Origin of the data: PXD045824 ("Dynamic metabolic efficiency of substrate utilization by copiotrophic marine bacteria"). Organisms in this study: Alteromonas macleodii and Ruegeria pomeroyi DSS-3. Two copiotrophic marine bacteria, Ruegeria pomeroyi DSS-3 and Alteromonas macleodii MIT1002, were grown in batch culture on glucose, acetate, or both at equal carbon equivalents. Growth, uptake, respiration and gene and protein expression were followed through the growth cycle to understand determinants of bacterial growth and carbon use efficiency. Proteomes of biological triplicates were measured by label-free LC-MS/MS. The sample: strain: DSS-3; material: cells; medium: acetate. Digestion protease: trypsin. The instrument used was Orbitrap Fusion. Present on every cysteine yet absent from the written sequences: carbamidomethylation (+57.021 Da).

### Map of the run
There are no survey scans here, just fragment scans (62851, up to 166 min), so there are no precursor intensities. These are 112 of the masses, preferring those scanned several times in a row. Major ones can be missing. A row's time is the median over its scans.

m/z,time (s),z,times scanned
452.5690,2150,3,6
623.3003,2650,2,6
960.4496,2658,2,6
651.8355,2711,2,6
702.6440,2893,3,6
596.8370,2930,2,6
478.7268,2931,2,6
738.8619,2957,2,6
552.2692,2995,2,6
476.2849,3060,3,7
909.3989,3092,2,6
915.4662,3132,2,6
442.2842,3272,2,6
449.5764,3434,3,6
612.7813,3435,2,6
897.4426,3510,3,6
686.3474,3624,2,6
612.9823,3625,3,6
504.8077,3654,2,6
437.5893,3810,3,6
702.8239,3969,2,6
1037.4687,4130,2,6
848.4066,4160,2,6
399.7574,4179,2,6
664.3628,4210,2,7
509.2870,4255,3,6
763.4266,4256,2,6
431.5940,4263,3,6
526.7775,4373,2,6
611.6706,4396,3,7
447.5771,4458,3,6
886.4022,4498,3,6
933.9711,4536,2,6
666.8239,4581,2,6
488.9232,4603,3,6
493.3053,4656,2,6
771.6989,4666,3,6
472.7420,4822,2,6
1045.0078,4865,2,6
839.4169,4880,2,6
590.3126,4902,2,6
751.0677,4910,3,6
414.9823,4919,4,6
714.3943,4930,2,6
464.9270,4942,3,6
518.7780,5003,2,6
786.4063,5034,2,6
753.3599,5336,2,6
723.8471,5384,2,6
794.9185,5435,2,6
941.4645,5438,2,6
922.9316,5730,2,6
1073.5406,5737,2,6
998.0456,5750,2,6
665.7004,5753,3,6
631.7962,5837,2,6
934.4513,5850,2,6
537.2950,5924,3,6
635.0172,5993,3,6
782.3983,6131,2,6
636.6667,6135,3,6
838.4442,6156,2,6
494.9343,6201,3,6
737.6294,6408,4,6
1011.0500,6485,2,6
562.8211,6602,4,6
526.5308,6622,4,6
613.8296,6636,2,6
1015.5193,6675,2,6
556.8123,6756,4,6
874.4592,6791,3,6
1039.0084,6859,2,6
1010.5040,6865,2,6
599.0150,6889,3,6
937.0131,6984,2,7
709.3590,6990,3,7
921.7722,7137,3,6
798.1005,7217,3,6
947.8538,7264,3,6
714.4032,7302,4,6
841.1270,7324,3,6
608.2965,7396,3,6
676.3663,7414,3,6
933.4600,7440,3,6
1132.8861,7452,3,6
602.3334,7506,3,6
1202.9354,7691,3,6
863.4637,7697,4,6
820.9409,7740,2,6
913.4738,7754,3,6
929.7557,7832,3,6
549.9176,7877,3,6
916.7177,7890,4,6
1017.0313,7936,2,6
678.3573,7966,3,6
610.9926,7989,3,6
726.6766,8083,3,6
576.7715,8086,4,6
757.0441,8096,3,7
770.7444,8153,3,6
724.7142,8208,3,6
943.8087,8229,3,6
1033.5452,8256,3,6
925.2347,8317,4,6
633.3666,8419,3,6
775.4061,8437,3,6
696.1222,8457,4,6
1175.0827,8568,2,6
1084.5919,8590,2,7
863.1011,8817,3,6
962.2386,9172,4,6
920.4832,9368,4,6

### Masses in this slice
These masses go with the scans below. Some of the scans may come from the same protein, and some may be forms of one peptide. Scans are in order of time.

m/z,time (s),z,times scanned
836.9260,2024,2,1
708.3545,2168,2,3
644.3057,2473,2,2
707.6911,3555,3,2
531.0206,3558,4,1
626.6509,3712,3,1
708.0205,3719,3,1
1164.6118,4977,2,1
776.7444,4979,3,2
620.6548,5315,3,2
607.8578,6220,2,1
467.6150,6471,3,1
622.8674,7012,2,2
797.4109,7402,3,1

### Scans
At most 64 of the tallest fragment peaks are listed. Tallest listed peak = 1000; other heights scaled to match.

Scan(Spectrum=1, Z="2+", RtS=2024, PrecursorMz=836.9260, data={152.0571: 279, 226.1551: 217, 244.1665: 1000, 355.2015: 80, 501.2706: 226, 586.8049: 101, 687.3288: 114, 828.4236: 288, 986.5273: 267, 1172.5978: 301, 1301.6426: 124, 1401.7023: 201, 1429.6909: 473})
Peak assignments:
- 244.1665: y2 +PK
- 501.2706: y4 +EQ
- 687.3288: y6 +AD
- 986.5273: b9
- 1172.5978: b11 +AD
- 586.8049: b11++
- 1301.6426: b12 +E
- 1429.6909: b13 +Q
- 226.1551: y2-H2O
- 355.2015: y3-NH3
- 1401.7023: a13
- 828.4236: prec-NH3++
Peptide call: TRKGEVVTDADEQPK - fairly high, 90%

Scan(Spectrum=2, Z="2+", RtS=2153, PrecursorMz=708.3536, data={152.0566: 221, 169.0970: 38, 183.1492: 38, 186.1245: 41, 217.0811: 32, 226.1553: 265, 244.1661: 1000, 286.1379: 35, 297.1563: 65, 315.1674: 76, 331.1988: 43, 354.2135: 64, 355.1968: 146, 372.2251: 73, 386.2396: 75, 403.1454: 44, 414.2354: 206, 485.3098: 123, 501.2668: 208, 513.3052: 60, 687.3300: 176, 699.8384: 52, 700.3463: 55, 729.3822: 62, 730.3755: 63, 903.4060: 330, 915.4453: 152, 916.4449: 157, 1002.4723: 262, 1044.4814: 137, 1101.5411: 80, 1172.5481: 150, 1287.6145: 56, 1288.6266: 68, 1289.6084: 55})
Against scan 1, this peptide measures about 257.14 Da lighter. Shared peaks include that scan's y2, y4 and y6. Shifted by that mass: scan 1's b9 to 729.3822 (b7 here), b11 to 915.4453 (b9 here), b12 to 1044.4814 (b10 here), b13 to 1172.5481 (b11 here).
Peak assignments:
- 244.1661: y2 +PK
- 372.2251: y3 +Q
- 501.2668: y4 +E
- 687.3300: y6 +AD
- 903.4060: y8 +TD
- 1002.4723: y9 +V
- 1101.5411: y10 +V
- 1287.6145: y12 +GE
- 186.1245: b2 +KG
- 315.1674: b3 +E
- 414.2354: b4 +V
- 513.3052: b5 +V
- 729.3822: b7 +TD
- 915.4453: b9 +AD
- 1044.4814: b10 +E
- 1172.5481: b11 +Q
- 226.1553: y2-H2O
- 354.2135: y3-H2O
- 355.1968: y3-NH3
- 169.0970: b2-NH3
- 297.1563: b3-H2O
- 386.2396: a4
- 485.3098: a5
- 699.8384: prec-NH3++
- 217.0811: int TD
- 286.1379: int GEV
- 403.1454: int TDAD
- 700.3463: prec-NH3++ isotope
- 916.4449: b9 isotope
- 1288.6266: y12 isotope
Peptide call: KGEVVTDADEQPK - high, 99%

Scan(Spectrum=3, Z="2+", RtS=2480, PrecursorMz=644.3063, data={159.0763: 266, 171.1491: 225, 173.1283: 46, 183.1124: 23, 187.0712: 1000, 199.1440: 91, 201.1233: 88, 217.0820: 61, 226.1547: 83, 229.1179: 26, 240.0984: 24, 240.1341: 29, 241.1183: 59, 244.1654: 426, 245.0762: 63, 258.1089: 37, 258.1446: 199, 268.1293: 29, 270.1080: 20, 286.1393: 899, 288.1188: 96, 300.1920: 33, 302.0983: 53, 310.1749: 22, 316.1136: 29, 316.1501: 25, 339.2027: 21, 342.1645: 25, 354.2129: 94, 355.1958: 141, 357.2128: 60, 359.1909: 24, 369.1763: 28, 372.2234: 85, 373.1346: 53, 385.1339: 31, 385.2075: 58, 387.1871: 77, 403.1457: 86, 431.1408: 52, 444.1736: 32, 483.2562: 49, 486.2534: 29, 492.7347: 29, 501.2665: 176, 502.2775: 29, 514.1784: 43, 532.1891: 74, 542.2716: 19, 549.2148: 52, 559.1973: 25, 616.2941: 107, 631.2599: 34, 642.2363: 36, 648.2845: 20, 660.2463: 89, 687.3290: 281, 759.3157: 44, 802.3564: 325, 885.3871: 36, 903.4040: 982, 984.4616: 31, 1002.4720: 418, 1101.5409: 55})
Relative to scan 2, the neutral mass is about 128.09 Da lighter. Shared peaks include that scan's y2, y3, y4, y6, y8, y9 and y10. Moved by the same mass: that scan's b3 to 187.0712 (b2 here), b4 to 286.1393 (b3 here), b5 to 385.2075 (b4 here).
Peak assignments:
- 244.1654: y2 +PK
- 372.2234: y3 +Q
- 501.2665: y4 +E
- 616.2941: y5 +D
- 687.3290: y6 +A
- 802.3564: y7 +D
- 903.4040: y8 +T
- 1002.4720: y9 +V
- 1101.5409: y10 +V
- 187.0712: b2 +GE
- 286.1393: b3 +V
- 385.2075: b4 +V
- 486.2534: b5 +T
- 226.1547: y2-H2O
- 354.2129: y3-H2O
- 355.1958: y3-NH3
- 483.2562: y4-H2O
- 885.3871: y8-H2O
- 984.4616: y9-H2O
- 492.7347: y9-H2O++
- 542.2716: y10-H2O++
- 268.1293: b3-H2O
- 159.0763: a2
- 258.1446: a3
- 357.2128: a4
- 171.1491: int VV-CO
- 173.1283: int VT-CO
- 183.1124: int VT-H2O
- 199.1440: int VV
- 201.1233: int VT
- 217.0820: int TD
- 229.1179: int EV
- 240.0984: int EQ-H2O
- 245.0762: int DE
- 258.1089: int EQ
- 270.1080: int TDA-H2O
- 288.1188: int TDA
- 300.1920: int VVT
- 302.0983: int DAD
- 316.1136: int ADE
- 316.1501: int VTD
- 373.1346: int DEQ
- 387.1871: int VTDA
- 403.1457: int TDAD
- 431.1408: int DADE
- 444.1736: int ADEQ
Peptide call: GEVVTDADEQPK - high, 99%

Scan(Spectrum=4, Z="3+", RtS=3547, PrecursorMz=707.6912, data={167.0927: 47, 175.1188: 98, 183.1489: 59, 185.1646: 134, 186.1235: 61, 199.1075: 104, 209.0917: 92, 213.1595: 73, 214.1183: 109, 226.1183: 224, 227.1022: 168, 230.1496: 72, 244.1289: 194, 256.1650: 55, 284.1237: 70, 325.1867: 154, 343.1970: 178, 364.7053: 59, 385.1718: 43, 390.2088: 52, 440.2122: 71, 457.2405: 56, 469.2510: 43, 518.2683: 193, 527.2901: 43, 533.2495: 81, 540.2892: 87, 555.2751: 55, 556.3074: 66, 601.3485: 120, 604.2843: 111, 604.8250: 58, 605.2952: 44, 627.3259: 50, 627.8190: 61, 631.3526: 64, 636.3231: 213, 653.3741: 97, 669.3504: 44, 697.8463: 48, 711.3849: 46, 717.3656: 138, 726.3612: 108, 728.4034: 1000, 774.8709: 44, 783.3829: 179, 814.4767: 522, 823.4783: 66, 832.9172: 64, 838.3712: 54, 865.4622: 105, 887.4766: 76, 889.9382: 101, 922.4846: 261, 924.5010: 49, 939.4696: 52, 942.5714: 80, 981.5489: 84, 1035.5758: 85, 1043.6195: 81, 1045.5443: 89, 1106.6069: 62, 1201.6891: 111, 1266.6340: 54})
Peak assignments:
- 175.1188: y1 +R
- 390.2088: y4 +SGA
- 518.2683: y6 +GA
- 631.3526: y7 +I
- 728.4034: y8 +P
- 364.7053: y8++
- 865.4622: y9 +H
- 922.4846: y10 +G
- 1035.5758: y11 +L
- 1106.6069: y12 +A
- 1266.6340: y13 +C
- 697.8463: y15++ +GA
- 726.3612: y16++ +G
- 783.3829: y17++ +N
- 832.9172: y18++ +V
- 889.9382: y19++ +N
- 939.4696: y20++ +V
- 669.3504: y21+++ +K
- 244.1289: b2 +DK
- 343.1970: b3 +V
- 457.2405: b4 +N
- 556.3074: b5 +V
- 774.8709: y17-NH3++
- 226.1183: b2-H2O
- 227.1022: b2-NH3
- 325.1867: b3-H2O
- 440.2122: b4-NH3
- 186.1235: int VN-CO
- 214.1183: int VN
Peptide call: DKVNVNGGACALGHPIGASGAR - high, 99%
Further peaks fit a co-eluting peptide: LVGTTKPTIQSIR (2+), giving b2 213.1595, y7 814.4767, y8 942.5714, y9 1043.6195, y11 1201.6891

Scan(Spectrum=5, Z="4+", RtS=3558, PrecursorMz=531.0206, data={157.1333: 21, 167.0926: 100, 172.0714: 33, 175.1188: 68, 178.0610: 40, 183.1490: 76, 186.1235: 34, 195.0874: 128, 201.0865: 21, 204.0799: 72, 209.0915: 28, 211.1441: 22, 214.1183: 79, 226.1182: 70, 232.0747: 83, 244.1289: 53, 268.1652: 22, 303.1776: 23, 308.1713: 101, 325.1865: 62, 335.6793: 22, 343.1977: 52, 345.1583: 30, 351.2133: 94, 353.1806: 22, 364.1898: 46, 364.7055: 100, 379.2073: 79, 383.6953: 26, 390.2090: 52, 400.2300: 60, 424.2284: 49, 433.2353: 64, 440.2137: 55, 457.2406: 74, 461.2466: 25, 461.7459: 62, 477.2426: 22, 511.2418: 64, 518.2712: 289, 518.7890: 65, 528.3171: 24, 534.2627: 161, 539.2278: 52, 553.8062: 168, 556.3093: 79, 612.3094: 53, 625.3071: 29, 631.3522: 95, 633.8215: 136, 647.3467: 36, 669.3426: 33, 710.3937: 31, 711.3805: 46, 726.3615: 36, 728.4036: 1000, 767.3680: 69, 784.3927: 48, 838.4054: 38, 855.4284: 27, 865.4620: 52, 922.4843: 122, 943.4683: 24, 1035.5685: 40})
The same neutral mass as scan 4, in a different charge state and at about the same time. The peaks in common include scan 4's y6, y7, y8, y8++, y9, y10, y11 and y16++.
Peak assignments:
- 175.1188: y1 +R
- 303.1776: y3 +GA
- 390.2090: y4 +S
- 461.2466: y5 +A
- 518.2712: y6 +G
- 631.3522: y7 +I
- 728.4036: y8 +P
- 364.7055: y8++
- 865.4620: y9 +H
- 433.2353: y9++
- 922.4843: y10 +G
- 461.7459: y10++
- 1035.5685: y11 +L
- 553.8062: y12++ +A
- 633.8215: y13++ +C
- 669.3426: y14++ +A
- 726.3615: y16++ +GG
- 244.1289: b2 +DK
- 343.1977: b3 +V
- 457.2406: b4 +N
- 556.3093: b5 +V
- 335.6793: b6++ +N
- 364.1898: b7++ +G
- 784.3927: b8 +G
- 855.4284: b9 +A
- 710.3937: y8-H2O
- 711.3805: y8-NH3
- 424.2284: y9-H2O++
- 625.3071: y13-NH3++
- 226.1182: b2-H2O
- 325.1865: b3-H2O
- 440.2137: b4-NH3
- 767.3680: b8-NH3
- 383.6953: b8-H2O++
- 838.4054: b9-NH3
- 528.3171: a5
- 167.0926: int GH-CO
- 172.0714: int NG
- 183.1490: int PI-CO
- 186.1235: int VN-CO
- 195.0874: int GH
- 204.0799: int AC-CO
- 211.1441: int PI
- 214.1183: int VN
- 232.0747: int AC
- 268.1652: int PIG
- 308.1713: int LGH
- 345.1583: int CAL
- 379.2073: int ALGH
Peptide call: DKVNVNGGACALGHPIGASGAR - high, 99%
Further peaks fit a co-eluting peptide: VKDETLEGAIGSQSR (3+), giving y4 477.2426, y5 534.2627, y6 647.3467, b9 943.4683

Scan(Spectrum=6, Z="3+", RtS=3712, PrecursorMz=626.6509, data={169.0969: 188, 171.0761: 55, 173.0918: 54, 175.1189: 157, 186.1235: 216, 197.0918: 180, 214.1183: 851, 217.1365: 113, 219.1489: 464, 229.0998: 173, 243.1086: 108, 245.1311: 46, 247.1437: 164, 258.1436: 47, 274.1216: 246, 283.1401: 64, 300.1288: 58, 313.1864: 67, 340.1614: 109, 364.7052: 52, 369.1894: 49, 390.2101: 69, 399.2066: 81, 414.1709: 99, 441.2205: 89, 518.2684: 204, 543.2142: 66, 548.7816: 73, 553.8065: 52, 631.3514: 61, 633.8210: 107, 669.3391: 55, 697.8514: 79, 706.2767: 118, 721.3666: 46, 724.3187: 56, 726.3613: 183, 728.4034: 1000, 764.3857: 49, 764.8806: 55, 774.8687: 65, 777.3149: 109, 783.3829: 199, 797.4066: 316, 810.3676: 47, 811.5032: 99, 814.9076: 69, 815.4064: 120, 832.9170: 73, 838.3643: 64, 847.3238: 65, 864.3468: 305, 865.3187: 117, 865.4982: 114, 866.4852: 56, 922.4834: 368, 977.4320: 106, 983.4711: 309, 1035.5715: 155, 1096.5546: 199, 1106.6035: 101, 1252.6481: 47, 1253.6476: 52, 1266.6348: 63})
Against scan 4, this peptide measures about 243.12 Da lighter. Recurring here: that scan's y10, y11, y12, y13, y15++, y16++, y17++ and y18++. Shifted by that mass: that scan's b4 to 214.1183 (b2 here), b5 to 313.1864 (b3 here).
Peak assignments:
- 175.1189: y1 +R
- 390.2101: y4 +SGA
- 518.2684: y6 +GA
- 631.3514: y7 +I
- 728.4034: y8 +P
- 364.7052: y8++
- 922.4834: y10 +GH
- 1035.5715: y11 +L
- 1106.6035: y12 +A
- 553.8065: y12++
- 1266.6348: y13 +C
- 633.8210: y13++
- 669.3391: y14++ +A
- 697.8514: y15++ +G
- 726.3613: y16++ +G
- 783.3829: y17++ +N
- 832.9170: y18++ +V
- 214.1183: b2 +VN
- 313.1864: b3 +V
- 774.8687: y17-NH3++
- 197.0918: b2-NH3
- 186.1235: a2
- 300.1288: int NGGA
Peptide call: VNVNGGACALGHPIGASGAR - high, 99%
Further peaks fit a co-eluting peptide: VFTSSTGVIGEPMKHER (3+), giving b2 247.1437, y3 441.2205, y6 797.4066, y8 983.4711, y9 1096.5546, y11 1252.6481

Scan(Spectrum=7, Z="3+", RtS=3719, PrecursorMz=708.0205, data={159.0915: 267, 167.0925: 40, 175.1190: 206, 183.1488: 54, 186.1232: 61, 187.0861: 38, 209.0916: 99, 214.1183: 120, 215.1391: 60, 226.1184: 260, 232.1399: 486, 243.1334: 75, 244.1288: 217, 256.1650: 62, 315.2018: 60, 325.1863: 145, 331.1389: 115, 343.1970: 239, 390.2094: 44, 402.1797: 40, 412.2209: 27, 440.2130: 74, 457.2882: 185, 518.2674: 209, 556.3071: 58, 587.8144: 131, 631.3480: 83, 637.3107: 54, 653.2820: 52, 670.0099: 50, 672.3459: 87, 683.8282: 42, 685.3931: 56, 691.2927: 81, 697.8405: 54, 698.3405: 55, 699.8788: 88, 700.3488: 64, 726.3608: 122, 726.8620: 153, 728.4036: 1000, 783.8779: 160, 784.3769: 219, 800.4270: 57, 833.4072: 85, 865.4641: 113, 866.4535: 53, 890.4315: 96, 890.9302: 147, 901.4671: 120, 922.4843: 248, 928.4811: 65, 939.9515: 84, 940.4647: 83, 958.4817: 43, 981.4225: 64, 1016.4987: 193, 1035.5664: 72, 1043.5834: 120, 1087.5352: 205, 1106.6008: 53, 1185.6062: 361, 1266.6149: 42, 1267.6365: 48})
Compared with scan 5, this peptide measures about 0.99 Da heavier. Recurring here: that scan's y4, y6, y7, y8, y9, y10, y11 and y16++.
Peak assignments:
- 175.1190: y1 +R
- 390.2094: y4 +SGA
- 518.2674: y6 +GA
- 631.3480: y7 +I
- 728.4036: y8 +P
- 865.4641: y9 +H
- 922.4843: y10 +G
- 1035.5664: y11 +L
- 1106.6008: y12 +A
- 726.3608: y16++
- 783.8779: y17++ +N[Deamidated]
- 833.4072: y18++ +V
- 890.4315: y19++ +N
- 244.1288: b2 +DK
- 343.1970: b3 +V
- 556.3071: b5 +NV
- 226.1184: b2-H2O
- 325.1863: b3-H2O
- 440.2130: b4-NH3
- 315.2018: a3
- 186.1232: int VN-CO
- 214.1183: int VN
- 402.1797: int CALG
- 726.8620: y16++ isotope
- 784.3769: y17++ isotope
- 890.9302: y19++ isotope
Peptide call: DKVNVN[Deamidated]GGACALGHPIGASGAR - fairly high, 95%

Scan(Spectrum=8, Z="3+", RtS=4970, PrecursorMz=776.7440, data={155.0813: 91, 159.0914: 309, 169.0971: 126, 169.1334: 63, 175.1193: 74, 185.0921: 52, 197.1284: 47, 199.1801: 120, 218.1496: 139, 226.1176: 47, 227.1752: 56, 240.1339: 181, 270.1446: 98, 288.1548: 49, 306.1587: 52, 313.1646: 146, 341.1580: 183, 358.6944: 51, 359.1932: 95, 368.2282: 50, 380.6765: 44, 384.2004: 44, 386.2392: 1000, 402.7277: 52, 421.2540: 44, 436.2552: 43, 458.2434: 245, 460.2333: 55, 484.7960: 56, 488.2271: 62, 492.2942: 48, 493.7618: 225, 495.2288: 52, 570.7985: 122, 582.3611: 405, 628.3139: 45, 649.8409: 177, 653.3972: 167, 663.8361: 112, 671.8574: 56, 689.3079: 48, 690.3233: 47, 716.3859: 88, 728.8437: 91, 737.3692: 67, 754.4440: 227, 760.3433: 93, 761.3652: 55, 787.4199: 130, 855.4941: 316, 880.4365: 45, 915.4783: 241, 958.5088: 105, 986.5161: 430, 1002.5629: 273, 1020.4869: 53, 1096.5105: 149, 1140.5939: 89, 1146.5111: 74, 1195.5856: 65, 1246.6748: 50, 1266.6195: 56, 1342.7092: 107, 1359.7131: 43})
Peak assignments:
- 218.1496: y2 +AK
- 386.2392: y4 +PA
- 582.3611: y6 +PV
- 653.3972: y7 +A
- 754.4440: y8 +T
- 855.4941: y9 +T
- 1002.5629: y10 +F
- 1342.7092: y13 +PGW
- 671.8574: y13++
- 227.1752: b2 +IL
- 421.2540: b4 +GH
- 492.2942: b5 +A
- 716.3859: b7 +SH
- 358.6944: b7++
- 787.4199: b8 +A
- 915.4783: b9 +Q
- 458.2434: b9++
- 986.5161: b10 +A
- 493.7618: b10++
- 1140.5939: b12 +PG
- 570.7985: b12++
- 663.8361: b13++ +W
- 737.3692: b14++ +F
- 368.2282: y4-H2O
- 199.1801: a2
- 155.0813: int PG
- 169.0971: int AP
- 169.1334: int PV-CO
- 197.1284: int PV
- 226.1176: int APG
- 240.1339: int PAA
- 270.1446: int TAP
- 341.1580: int PGW
- 436.2552: int PVPAA
- 488.2271: int PGWF
- 690.3233: int PGWFTT
- 159.0914: imm. W
Peptide call: ILGHASHAQAPGWFTTAPVPAAK - high, 99%

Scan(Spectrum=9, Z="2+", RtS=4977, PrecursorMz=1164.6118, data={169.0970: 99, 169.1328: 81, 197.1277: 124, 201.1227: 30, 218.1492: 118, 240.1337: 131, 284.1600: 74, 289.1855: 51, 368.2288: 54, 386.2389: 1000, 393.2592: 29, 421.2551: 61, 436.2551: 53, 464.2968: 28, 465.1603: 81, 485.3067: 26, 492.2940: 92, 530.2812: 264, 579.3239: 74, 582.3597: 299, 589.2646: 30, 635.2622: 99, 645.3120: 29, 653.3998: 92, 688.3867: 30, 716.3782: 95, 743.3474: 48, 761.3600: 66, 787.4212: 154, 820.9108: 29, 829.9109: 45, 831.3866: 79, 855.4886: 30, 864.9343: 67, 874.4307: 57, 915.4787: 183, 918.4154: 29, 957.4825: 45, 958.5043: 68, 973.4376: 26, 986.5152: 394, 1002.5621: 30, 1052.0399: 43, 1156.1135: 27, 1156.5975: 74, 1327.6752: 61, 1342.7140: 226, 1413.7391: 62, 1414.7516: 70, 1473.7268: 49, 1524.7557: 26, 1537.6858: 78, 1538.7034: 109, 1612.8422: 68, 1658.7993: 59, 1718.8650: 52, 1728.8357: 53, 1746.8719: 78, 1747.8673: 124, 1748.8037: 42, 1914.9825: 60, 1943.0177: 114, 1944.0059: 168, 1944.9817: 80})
Same neutral mass as scan 8, at another charge and at about the same time. The peaks in common include that scan's b10, y2, y4, y6, y7, y9, y10 and y13.
Peak assignments:
- 218.1492: y2 +AK
- 289.1855: y3 +A
- 386.2389: y4 +P
- 485.3067: y5 +V
- 582.3597: y6 +P
- 653.3998: y7 +A
- 855.4886: y9 +TT
- 1002.5621: y10 +F
- 1342.7140: y13 +PGW
- 1413.7391: y14 +A
- 1612.8422: y16 +AQ
- 421.2551: b4
- 492.2940: b5 +A
- 579.3239: b6 +S
- 716.3782: b7 +H
- 787.4212: b8 +A
- 915.4787: b9 +Q
- 986.5152: b10 +A
- 1473.7268: b14
- 1746.8719: b17 +TTA
- 201.1227: y2-NH3
- 368.2288: y4-H2O
- 1658.7993: b16-NH3
- 829.9109: b16-NH3++
- 1728.8357: b17-H2O
- 864.9343: b17-H2O++
- 393.2592: a4
- 464.2968: a5
- 688.3867: a7
- 1718.8650: a17
- 1156.1135: prec-NH3++
- 169.0970: int AP
- 169.1328: int PV-CO
- 197.1277: int PV
- 240.1337: int PAA
- 436.2551: int PVPAA
- 1414.7516: y14 isotope
- 1747.8673: b17 isotope
Peptide call: ILGHASHAQAPGWFTTAPVPAAK - high, 99%

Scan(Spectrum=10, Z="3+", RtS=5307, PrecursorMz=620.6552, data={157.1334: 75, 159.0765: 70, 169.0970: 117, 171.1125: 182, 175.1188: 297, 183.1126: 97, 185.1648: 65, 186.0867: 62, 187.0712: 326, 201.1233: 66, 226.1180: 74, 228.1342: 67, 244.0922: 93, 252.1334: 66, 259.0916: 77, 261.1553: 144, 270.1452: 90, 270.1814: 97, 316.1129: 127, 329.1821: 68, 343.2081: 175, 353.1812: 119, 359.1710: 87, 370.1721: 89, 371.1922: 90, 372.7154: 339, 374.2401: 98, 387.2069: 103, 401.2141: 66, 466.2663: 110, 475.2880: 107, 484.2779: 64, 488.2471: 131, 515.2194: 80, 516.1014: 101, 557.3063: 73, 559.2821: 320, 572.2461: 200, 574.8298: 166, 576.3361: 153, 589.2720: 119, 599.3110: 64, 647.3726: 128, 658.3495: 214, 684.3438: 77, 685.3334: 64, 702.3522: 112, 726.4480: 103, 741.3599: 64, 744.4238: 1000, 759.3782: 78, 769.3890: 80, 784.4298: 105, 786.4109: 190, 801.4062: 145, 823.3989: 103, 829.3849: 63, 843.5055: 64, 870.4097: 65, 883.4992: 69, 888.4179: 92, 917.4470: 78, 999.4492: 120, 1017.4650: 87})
Peak assignments:
- 261.1553: y2 +NK
- 374.2401: y3 +L
- 475.2880: y4 +T
- 576.3361: y5 +T
- 647.3726: y6 +A
- 744.4238: y7 +P
- 372.7154: y7++
- 589.2720: b7
- 702.3522: b8 +L
- 759.3782: b9 +G
- 888.4179: b10 +E
- 1017.4650: b11 +E
- 515.2194: b6-NH3
- 572.2461: b7-NH3
- 684.3438: b8-H2O
- 685.3334: b8-NH3
- 741.3599: b9-H2O
- 870.4097: b10-H2O
- 999.4492: b11-H2O
- 186.0867: int AGG
- 228.1342: int GGL
- 252.1334: int PAT-H2O
- 270.1452: int PAT
- 316.1129: int GEE
- 329.1821: int TLN
- 371.1922: int PATT
- 484.2779: int PATTL
Peptide call: QAGFAGGLGEEVPATTLNK - high, 99%
Further peaks fit a co-eluting peptide: GEGLVNIVDPAR (2+), giving y1 175.1188, b2 187.0712, b3 244.0922, y3 343.2081, y5 557.3063, y7 784.4298, y8 883.4992

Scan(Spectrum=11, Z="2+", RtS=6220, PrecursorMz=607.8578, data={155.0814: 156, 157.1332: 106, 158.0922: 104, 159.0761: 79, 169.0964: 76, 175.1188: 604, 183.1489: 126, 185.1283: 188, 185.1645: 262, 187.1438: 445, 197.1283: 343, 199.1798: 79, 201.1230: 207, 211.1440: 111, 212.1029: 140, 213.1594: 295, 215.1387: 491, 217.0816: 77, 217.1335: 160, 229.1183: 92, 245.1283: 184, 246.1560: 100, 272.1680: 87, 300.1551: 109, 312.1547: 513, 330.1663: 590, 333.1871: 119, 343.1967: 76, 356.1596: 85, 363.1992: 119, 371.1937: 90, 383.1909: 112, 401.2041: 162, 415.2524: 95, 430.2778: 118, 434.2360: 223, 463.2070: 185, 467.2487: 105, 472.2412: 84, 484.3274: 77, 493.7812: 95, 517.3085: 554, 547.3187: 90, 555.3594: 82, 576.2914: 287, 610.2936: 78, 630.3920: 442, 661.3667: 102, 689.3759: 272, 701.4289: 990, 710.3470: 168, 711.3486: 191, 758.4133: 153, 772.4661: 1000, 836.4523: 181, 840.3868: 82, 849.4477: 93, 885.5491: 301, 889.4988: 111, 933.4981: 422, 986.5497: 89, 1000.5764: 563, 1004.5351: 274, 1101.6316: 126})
Peak assignments:
- 175.1188: y1 +R
- 246.1560: y2 +A
- 430.2778: y4 +AL
- 517.3085: y5 +S
- 630.3920: y6 +I
- 701.4289: y7 +A
- 772.4661: y8 +A
- 885.5491: y9 +L
- 1000.5764: y10 +D
- 1101.6316: y11 +T
- 215.1387: b2 +LT
- 330.1663: b3 +D
- 158.0922: y1-NH3
- 197.1283: b2-H2O
- 312.1547: b3-H2O
- 187.1438: a2
- 157.1332: int LA-CO
- 159.0761: int SA
- 185.1283: int LA
- 201.1230: int IS
- 217.0816: int TD
- 229.1183: int DL
- 300.1551: int DLA
- 343.1967: int AAIS
- 371.1937: int DLAA
- 401.2041: int TDLA
Peptide call: LTDLAAISALAR - high, 99%

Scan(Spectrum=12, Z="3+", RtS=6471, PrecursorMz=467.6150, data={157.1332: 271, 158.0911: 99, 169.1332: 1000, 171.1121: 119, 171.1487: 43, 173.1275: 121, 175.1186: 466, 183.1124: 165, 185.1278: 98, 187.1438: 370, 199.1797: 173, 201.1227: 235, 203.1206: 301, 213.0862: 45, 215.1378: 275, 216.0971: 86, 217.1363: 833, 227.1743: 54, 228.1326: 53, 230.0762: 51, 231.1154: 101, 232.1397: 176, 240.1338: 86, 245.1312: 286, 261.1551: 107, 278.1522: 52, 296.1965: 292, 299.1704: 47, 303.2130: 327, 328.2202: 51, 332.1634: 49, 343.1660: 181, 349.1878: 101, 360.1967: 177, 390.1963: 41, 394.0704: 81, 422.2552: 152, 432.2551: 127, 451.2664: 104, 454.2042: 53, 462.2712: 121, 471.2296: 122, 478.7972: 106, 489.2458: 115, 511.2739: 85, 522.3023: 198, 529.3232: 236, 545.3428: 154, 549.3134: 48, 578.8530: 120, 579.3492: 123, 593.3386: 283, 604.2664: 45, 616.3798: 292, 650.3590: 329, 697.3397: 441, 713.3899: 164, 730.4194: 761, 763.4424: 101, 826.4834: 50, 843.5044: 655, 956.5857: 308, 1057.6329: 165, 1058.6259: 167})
Peak assignments:
- 175.1186: y1 +R
- 303.2130: y2 +K
- 432.2551: y3 +E
- 545.3428: y4 +L
- 616.3798: y5 +A
- 730.4194: y6 +N
- 843.5044: y7 +L
- 422.2552: y7++
- 956.5857: y8 +L
- 478.7972: y8++
- 1057.6329: y9 +T
- 529.3232: y9++
- 578.8530: y10++ +V
- 245.1312: b2 +IM
- 158.0911: y1-NH3
- 713.3899: y6-NH3
- 826.4834: y7-NH3
- 217.1363: a2
- 157.1332: int AL-CO
- 173.1275: int VT-CO
- 183.1124: int VT-H2O
- 185.1278: int AL
- 187.1438: int TL-CO
- 199.1797: int LL-CO
- 201.1227: int VT
- 203.1206: int MV-CO
- 215.1378: int TL
- 227.1743: int LL
- 228.1326: int LN
- 231.1154: int MV
- 299.1704: int LNA
- 328.2202: int TLL
- 332.1634: int MVT
- 579.3492: y10++ isotope
Peptide call: IMVTLLNALEKR - high, 99%

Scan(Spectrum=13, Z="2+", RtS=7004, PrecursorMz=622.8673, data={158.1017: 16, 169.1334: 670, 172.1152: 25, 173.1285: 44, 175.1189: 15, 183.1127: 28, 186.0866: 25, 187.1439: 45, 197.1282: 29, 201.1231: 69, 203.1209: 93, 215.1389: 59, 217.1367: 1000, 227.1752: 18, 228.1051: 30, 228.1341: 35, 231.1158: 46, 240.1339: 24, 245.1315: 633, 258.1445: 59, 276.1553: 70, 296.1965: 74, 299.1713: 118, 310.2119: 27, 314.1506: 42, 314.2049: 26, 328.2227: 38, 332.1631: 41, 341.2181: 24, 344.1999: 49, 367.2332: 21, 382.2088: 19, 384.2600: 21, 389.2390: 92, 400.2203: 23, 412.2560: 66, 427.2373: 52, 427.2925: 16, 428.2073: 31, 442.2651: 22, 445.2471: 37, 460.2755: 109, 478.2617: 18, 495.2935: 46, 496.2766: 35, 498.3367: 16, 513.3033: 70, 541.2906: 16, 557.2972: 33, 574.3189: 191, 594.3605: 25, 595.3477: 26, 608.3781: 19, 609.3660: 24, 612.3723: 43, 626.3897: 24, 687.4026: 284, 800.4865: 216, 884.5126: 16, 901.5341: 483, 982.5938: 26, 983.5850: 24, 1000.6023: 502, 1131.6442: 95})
Compared with scan 12, the neutral mass is about 156.10 Da lighter. Recurring here: that scan's b2. Moved by the same mass: that scan's y3 to 276.1553 (y2 here), y4 to 389.2390 (y3 here), y5 to 460.2755 (y4 here), y6 to 574.3189 (y5 here), y7 to 687.4026 (y6 here).
Peak assignments:
- 276.1553: y2 +EK
- 389.2390: y3 +L
- 460.2755: y4 +A
- 574.3189: y5 +N
- 687.4026: y6 +L
- 800.4865: y7 +L
- 901.5341: y8 +T
- 1000.6023: y9 +V
- 1131.6442: y10 +M
- 245.1315: b2 +IM
- 344.1999: b3 +V
- 445.2471: b4 +T
- 258.1445: y2-H2O
- 442.2651: y4-H2O
- 557.2972: y5-NH3
- 884.5126: y8-NH3
- 982.5938: y9-H2O
- 983.5850: y9-NH3
- 427.2373: b4-H2O
- 217.1367: a2
- 173.1285: int VT-CO
- 183.1127: int VT-H2O
- 186.0866: int NA
- 187.1439: int TL-CO
- 197.1282: int TL-H2O
- 201.1231: int VT
- 203.1209: int MV-CO
- 215.1389: int TL
- 227.1752: int LL
- 228.1341: int LN
- 231.1158: int MV
- 296.1965: int VTL-H2O
- 299.1713: int LNA
- 310.2119: int TLL-H2O
- 314.1506: int MVT-H2O
- 314.2049: int VTL
- 328.2227: int TLL
- 332.1631: int MVT
- 341.2181: int LLN
- 412.2560: int LLNA
- 427.2925: int VTLL
Peptide call: IMVTLLNALEK - high, 99%

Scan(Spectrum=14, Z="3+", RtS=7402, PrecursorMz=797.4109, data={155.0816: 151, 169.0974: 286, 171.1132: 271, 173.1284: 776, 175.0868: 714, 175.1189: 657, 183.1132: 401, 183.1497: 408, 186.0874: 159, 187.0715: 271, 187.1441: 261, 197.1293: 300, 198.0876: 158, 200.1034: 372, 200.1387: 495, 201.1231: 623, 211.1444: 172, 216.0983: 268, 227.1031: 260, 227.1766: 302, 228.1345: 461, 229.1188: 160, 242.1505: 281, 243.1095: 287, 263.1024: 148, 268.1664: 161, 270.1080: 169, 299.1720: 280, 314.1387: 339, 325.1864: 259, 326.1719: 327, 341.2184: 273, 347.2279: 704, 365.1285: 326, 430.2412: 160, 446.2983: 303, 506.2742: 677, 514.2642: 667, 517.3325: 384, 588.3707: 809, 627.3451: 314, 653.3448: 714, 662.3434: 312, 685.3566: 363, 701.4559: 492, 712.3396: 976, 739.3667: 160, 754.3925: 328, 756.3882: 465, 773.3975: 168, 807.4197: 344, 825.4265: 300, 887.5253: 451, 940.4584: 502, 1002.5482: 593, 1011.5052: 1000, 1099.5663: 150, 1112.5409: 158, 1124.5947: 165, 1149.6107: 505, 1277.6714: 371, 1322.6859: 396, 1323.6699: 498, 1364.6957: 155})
Peak assignments:
- 347.2279: y3 +TVK
- 446.2983: y4 +V
- 517.3325: y5 +A
- 588.3707: y6 +A
- 701.4559: y7 +I
- 887.5253: y9 +GE
- 1002.5482: y10 +D
- 1149.6107: y11 +F
- 1277.6714: y13 +GA
- 1364.6957: y14 +S
- 201.1231: b2 +SL
- 514.2642: b5 +QNA
- 627.3451: b6 +L
- 756.3882: b7 +E
- 773.3975: y16-H2O++
- 183.1132: b2-H2O
- 739.3667: b7-NH3
- 173.1284: a2
- 198.0876: int ASG-H2O
- 216.0983: int ASG
- 242.1505: int AAV
- 299.1720: int NAL
Peptide call: SLQNALEAQASGAFDGEIAAVTVK - high, 99%

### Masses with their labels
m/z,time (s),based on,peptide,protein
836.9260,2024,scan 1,TRKGEVVTDADEQPK,Acetyl-CoA C-acetyltransferase (Q5LN04)
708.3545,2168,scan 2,KGEVVTDADEQPK,Acetyl-CoA C-acetyltransferase (Q5LN04)
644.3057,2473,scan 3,GEVVTDADEQPK,Acetyl-CoA C-acetyltransferase (Q5LN04)
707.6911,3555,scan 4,DKVNVNGGACALGHPIGASGAR,Acetyl-CoA C-acetyltransferase (Q5LN04)
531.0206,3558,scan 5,DKVNVNGGACALGHPIGASGAR,Acetyl-CoA C-acetyltransferase (Q5LN04)
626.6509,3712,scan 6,VNVNGGACALGHPIGASGAR,Acetyl-CoA C-acetyltransferase (Q5LN04)
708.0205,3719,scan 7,DKVNVN[Deamidated]GGACALGHPIGASGAR,Acetyl-CoA C-acetyltransferase (Q5LN04)
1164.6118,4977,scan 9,ILGHASHAQAPGWFTTAPVPAAK,Acetyl-CoA C-acetyltransferase (Q5LN04)
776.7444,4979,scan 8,ILGHASHAQAPGWFTTAPVPAAK,Acetyl-CoA C-acetyltransferase (Q5LN04)
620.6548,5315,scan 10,QAGFAGGLGEEVPATTLNK,Acetyl-CoA C-acetyltransferase (Q5LN04)
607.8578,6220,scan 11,LTDLAAISALAR,Cys/Met metabolism PLP-dependent enzyme family protein (Q5LWC9)
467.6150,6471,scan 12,IMVTLLNALEKR,Acetyl-CoA C-acetyltransferase (Q5LN04)
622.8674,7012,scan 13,IMVTLLNALEK,Acetyl-CoA C-acetyltransferase (Q5LN04)
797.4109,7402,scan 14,SLQNALEAQASGAFDGEIAAVTVK,Acetyl-CoA C-acetyltransferase (Q5LN04)

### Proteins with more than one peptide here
- Scans 1, 2, 3, 4, 5, 6, 7, 8, 9, 10, 12, 13 and 14: 10 peptides of Acetyl-CoA C-acetyltransferase (SPO3408, Q5LN04). These scans cover residues 66-84, 181-219, 273-295 and 333-366 of its 390 residues.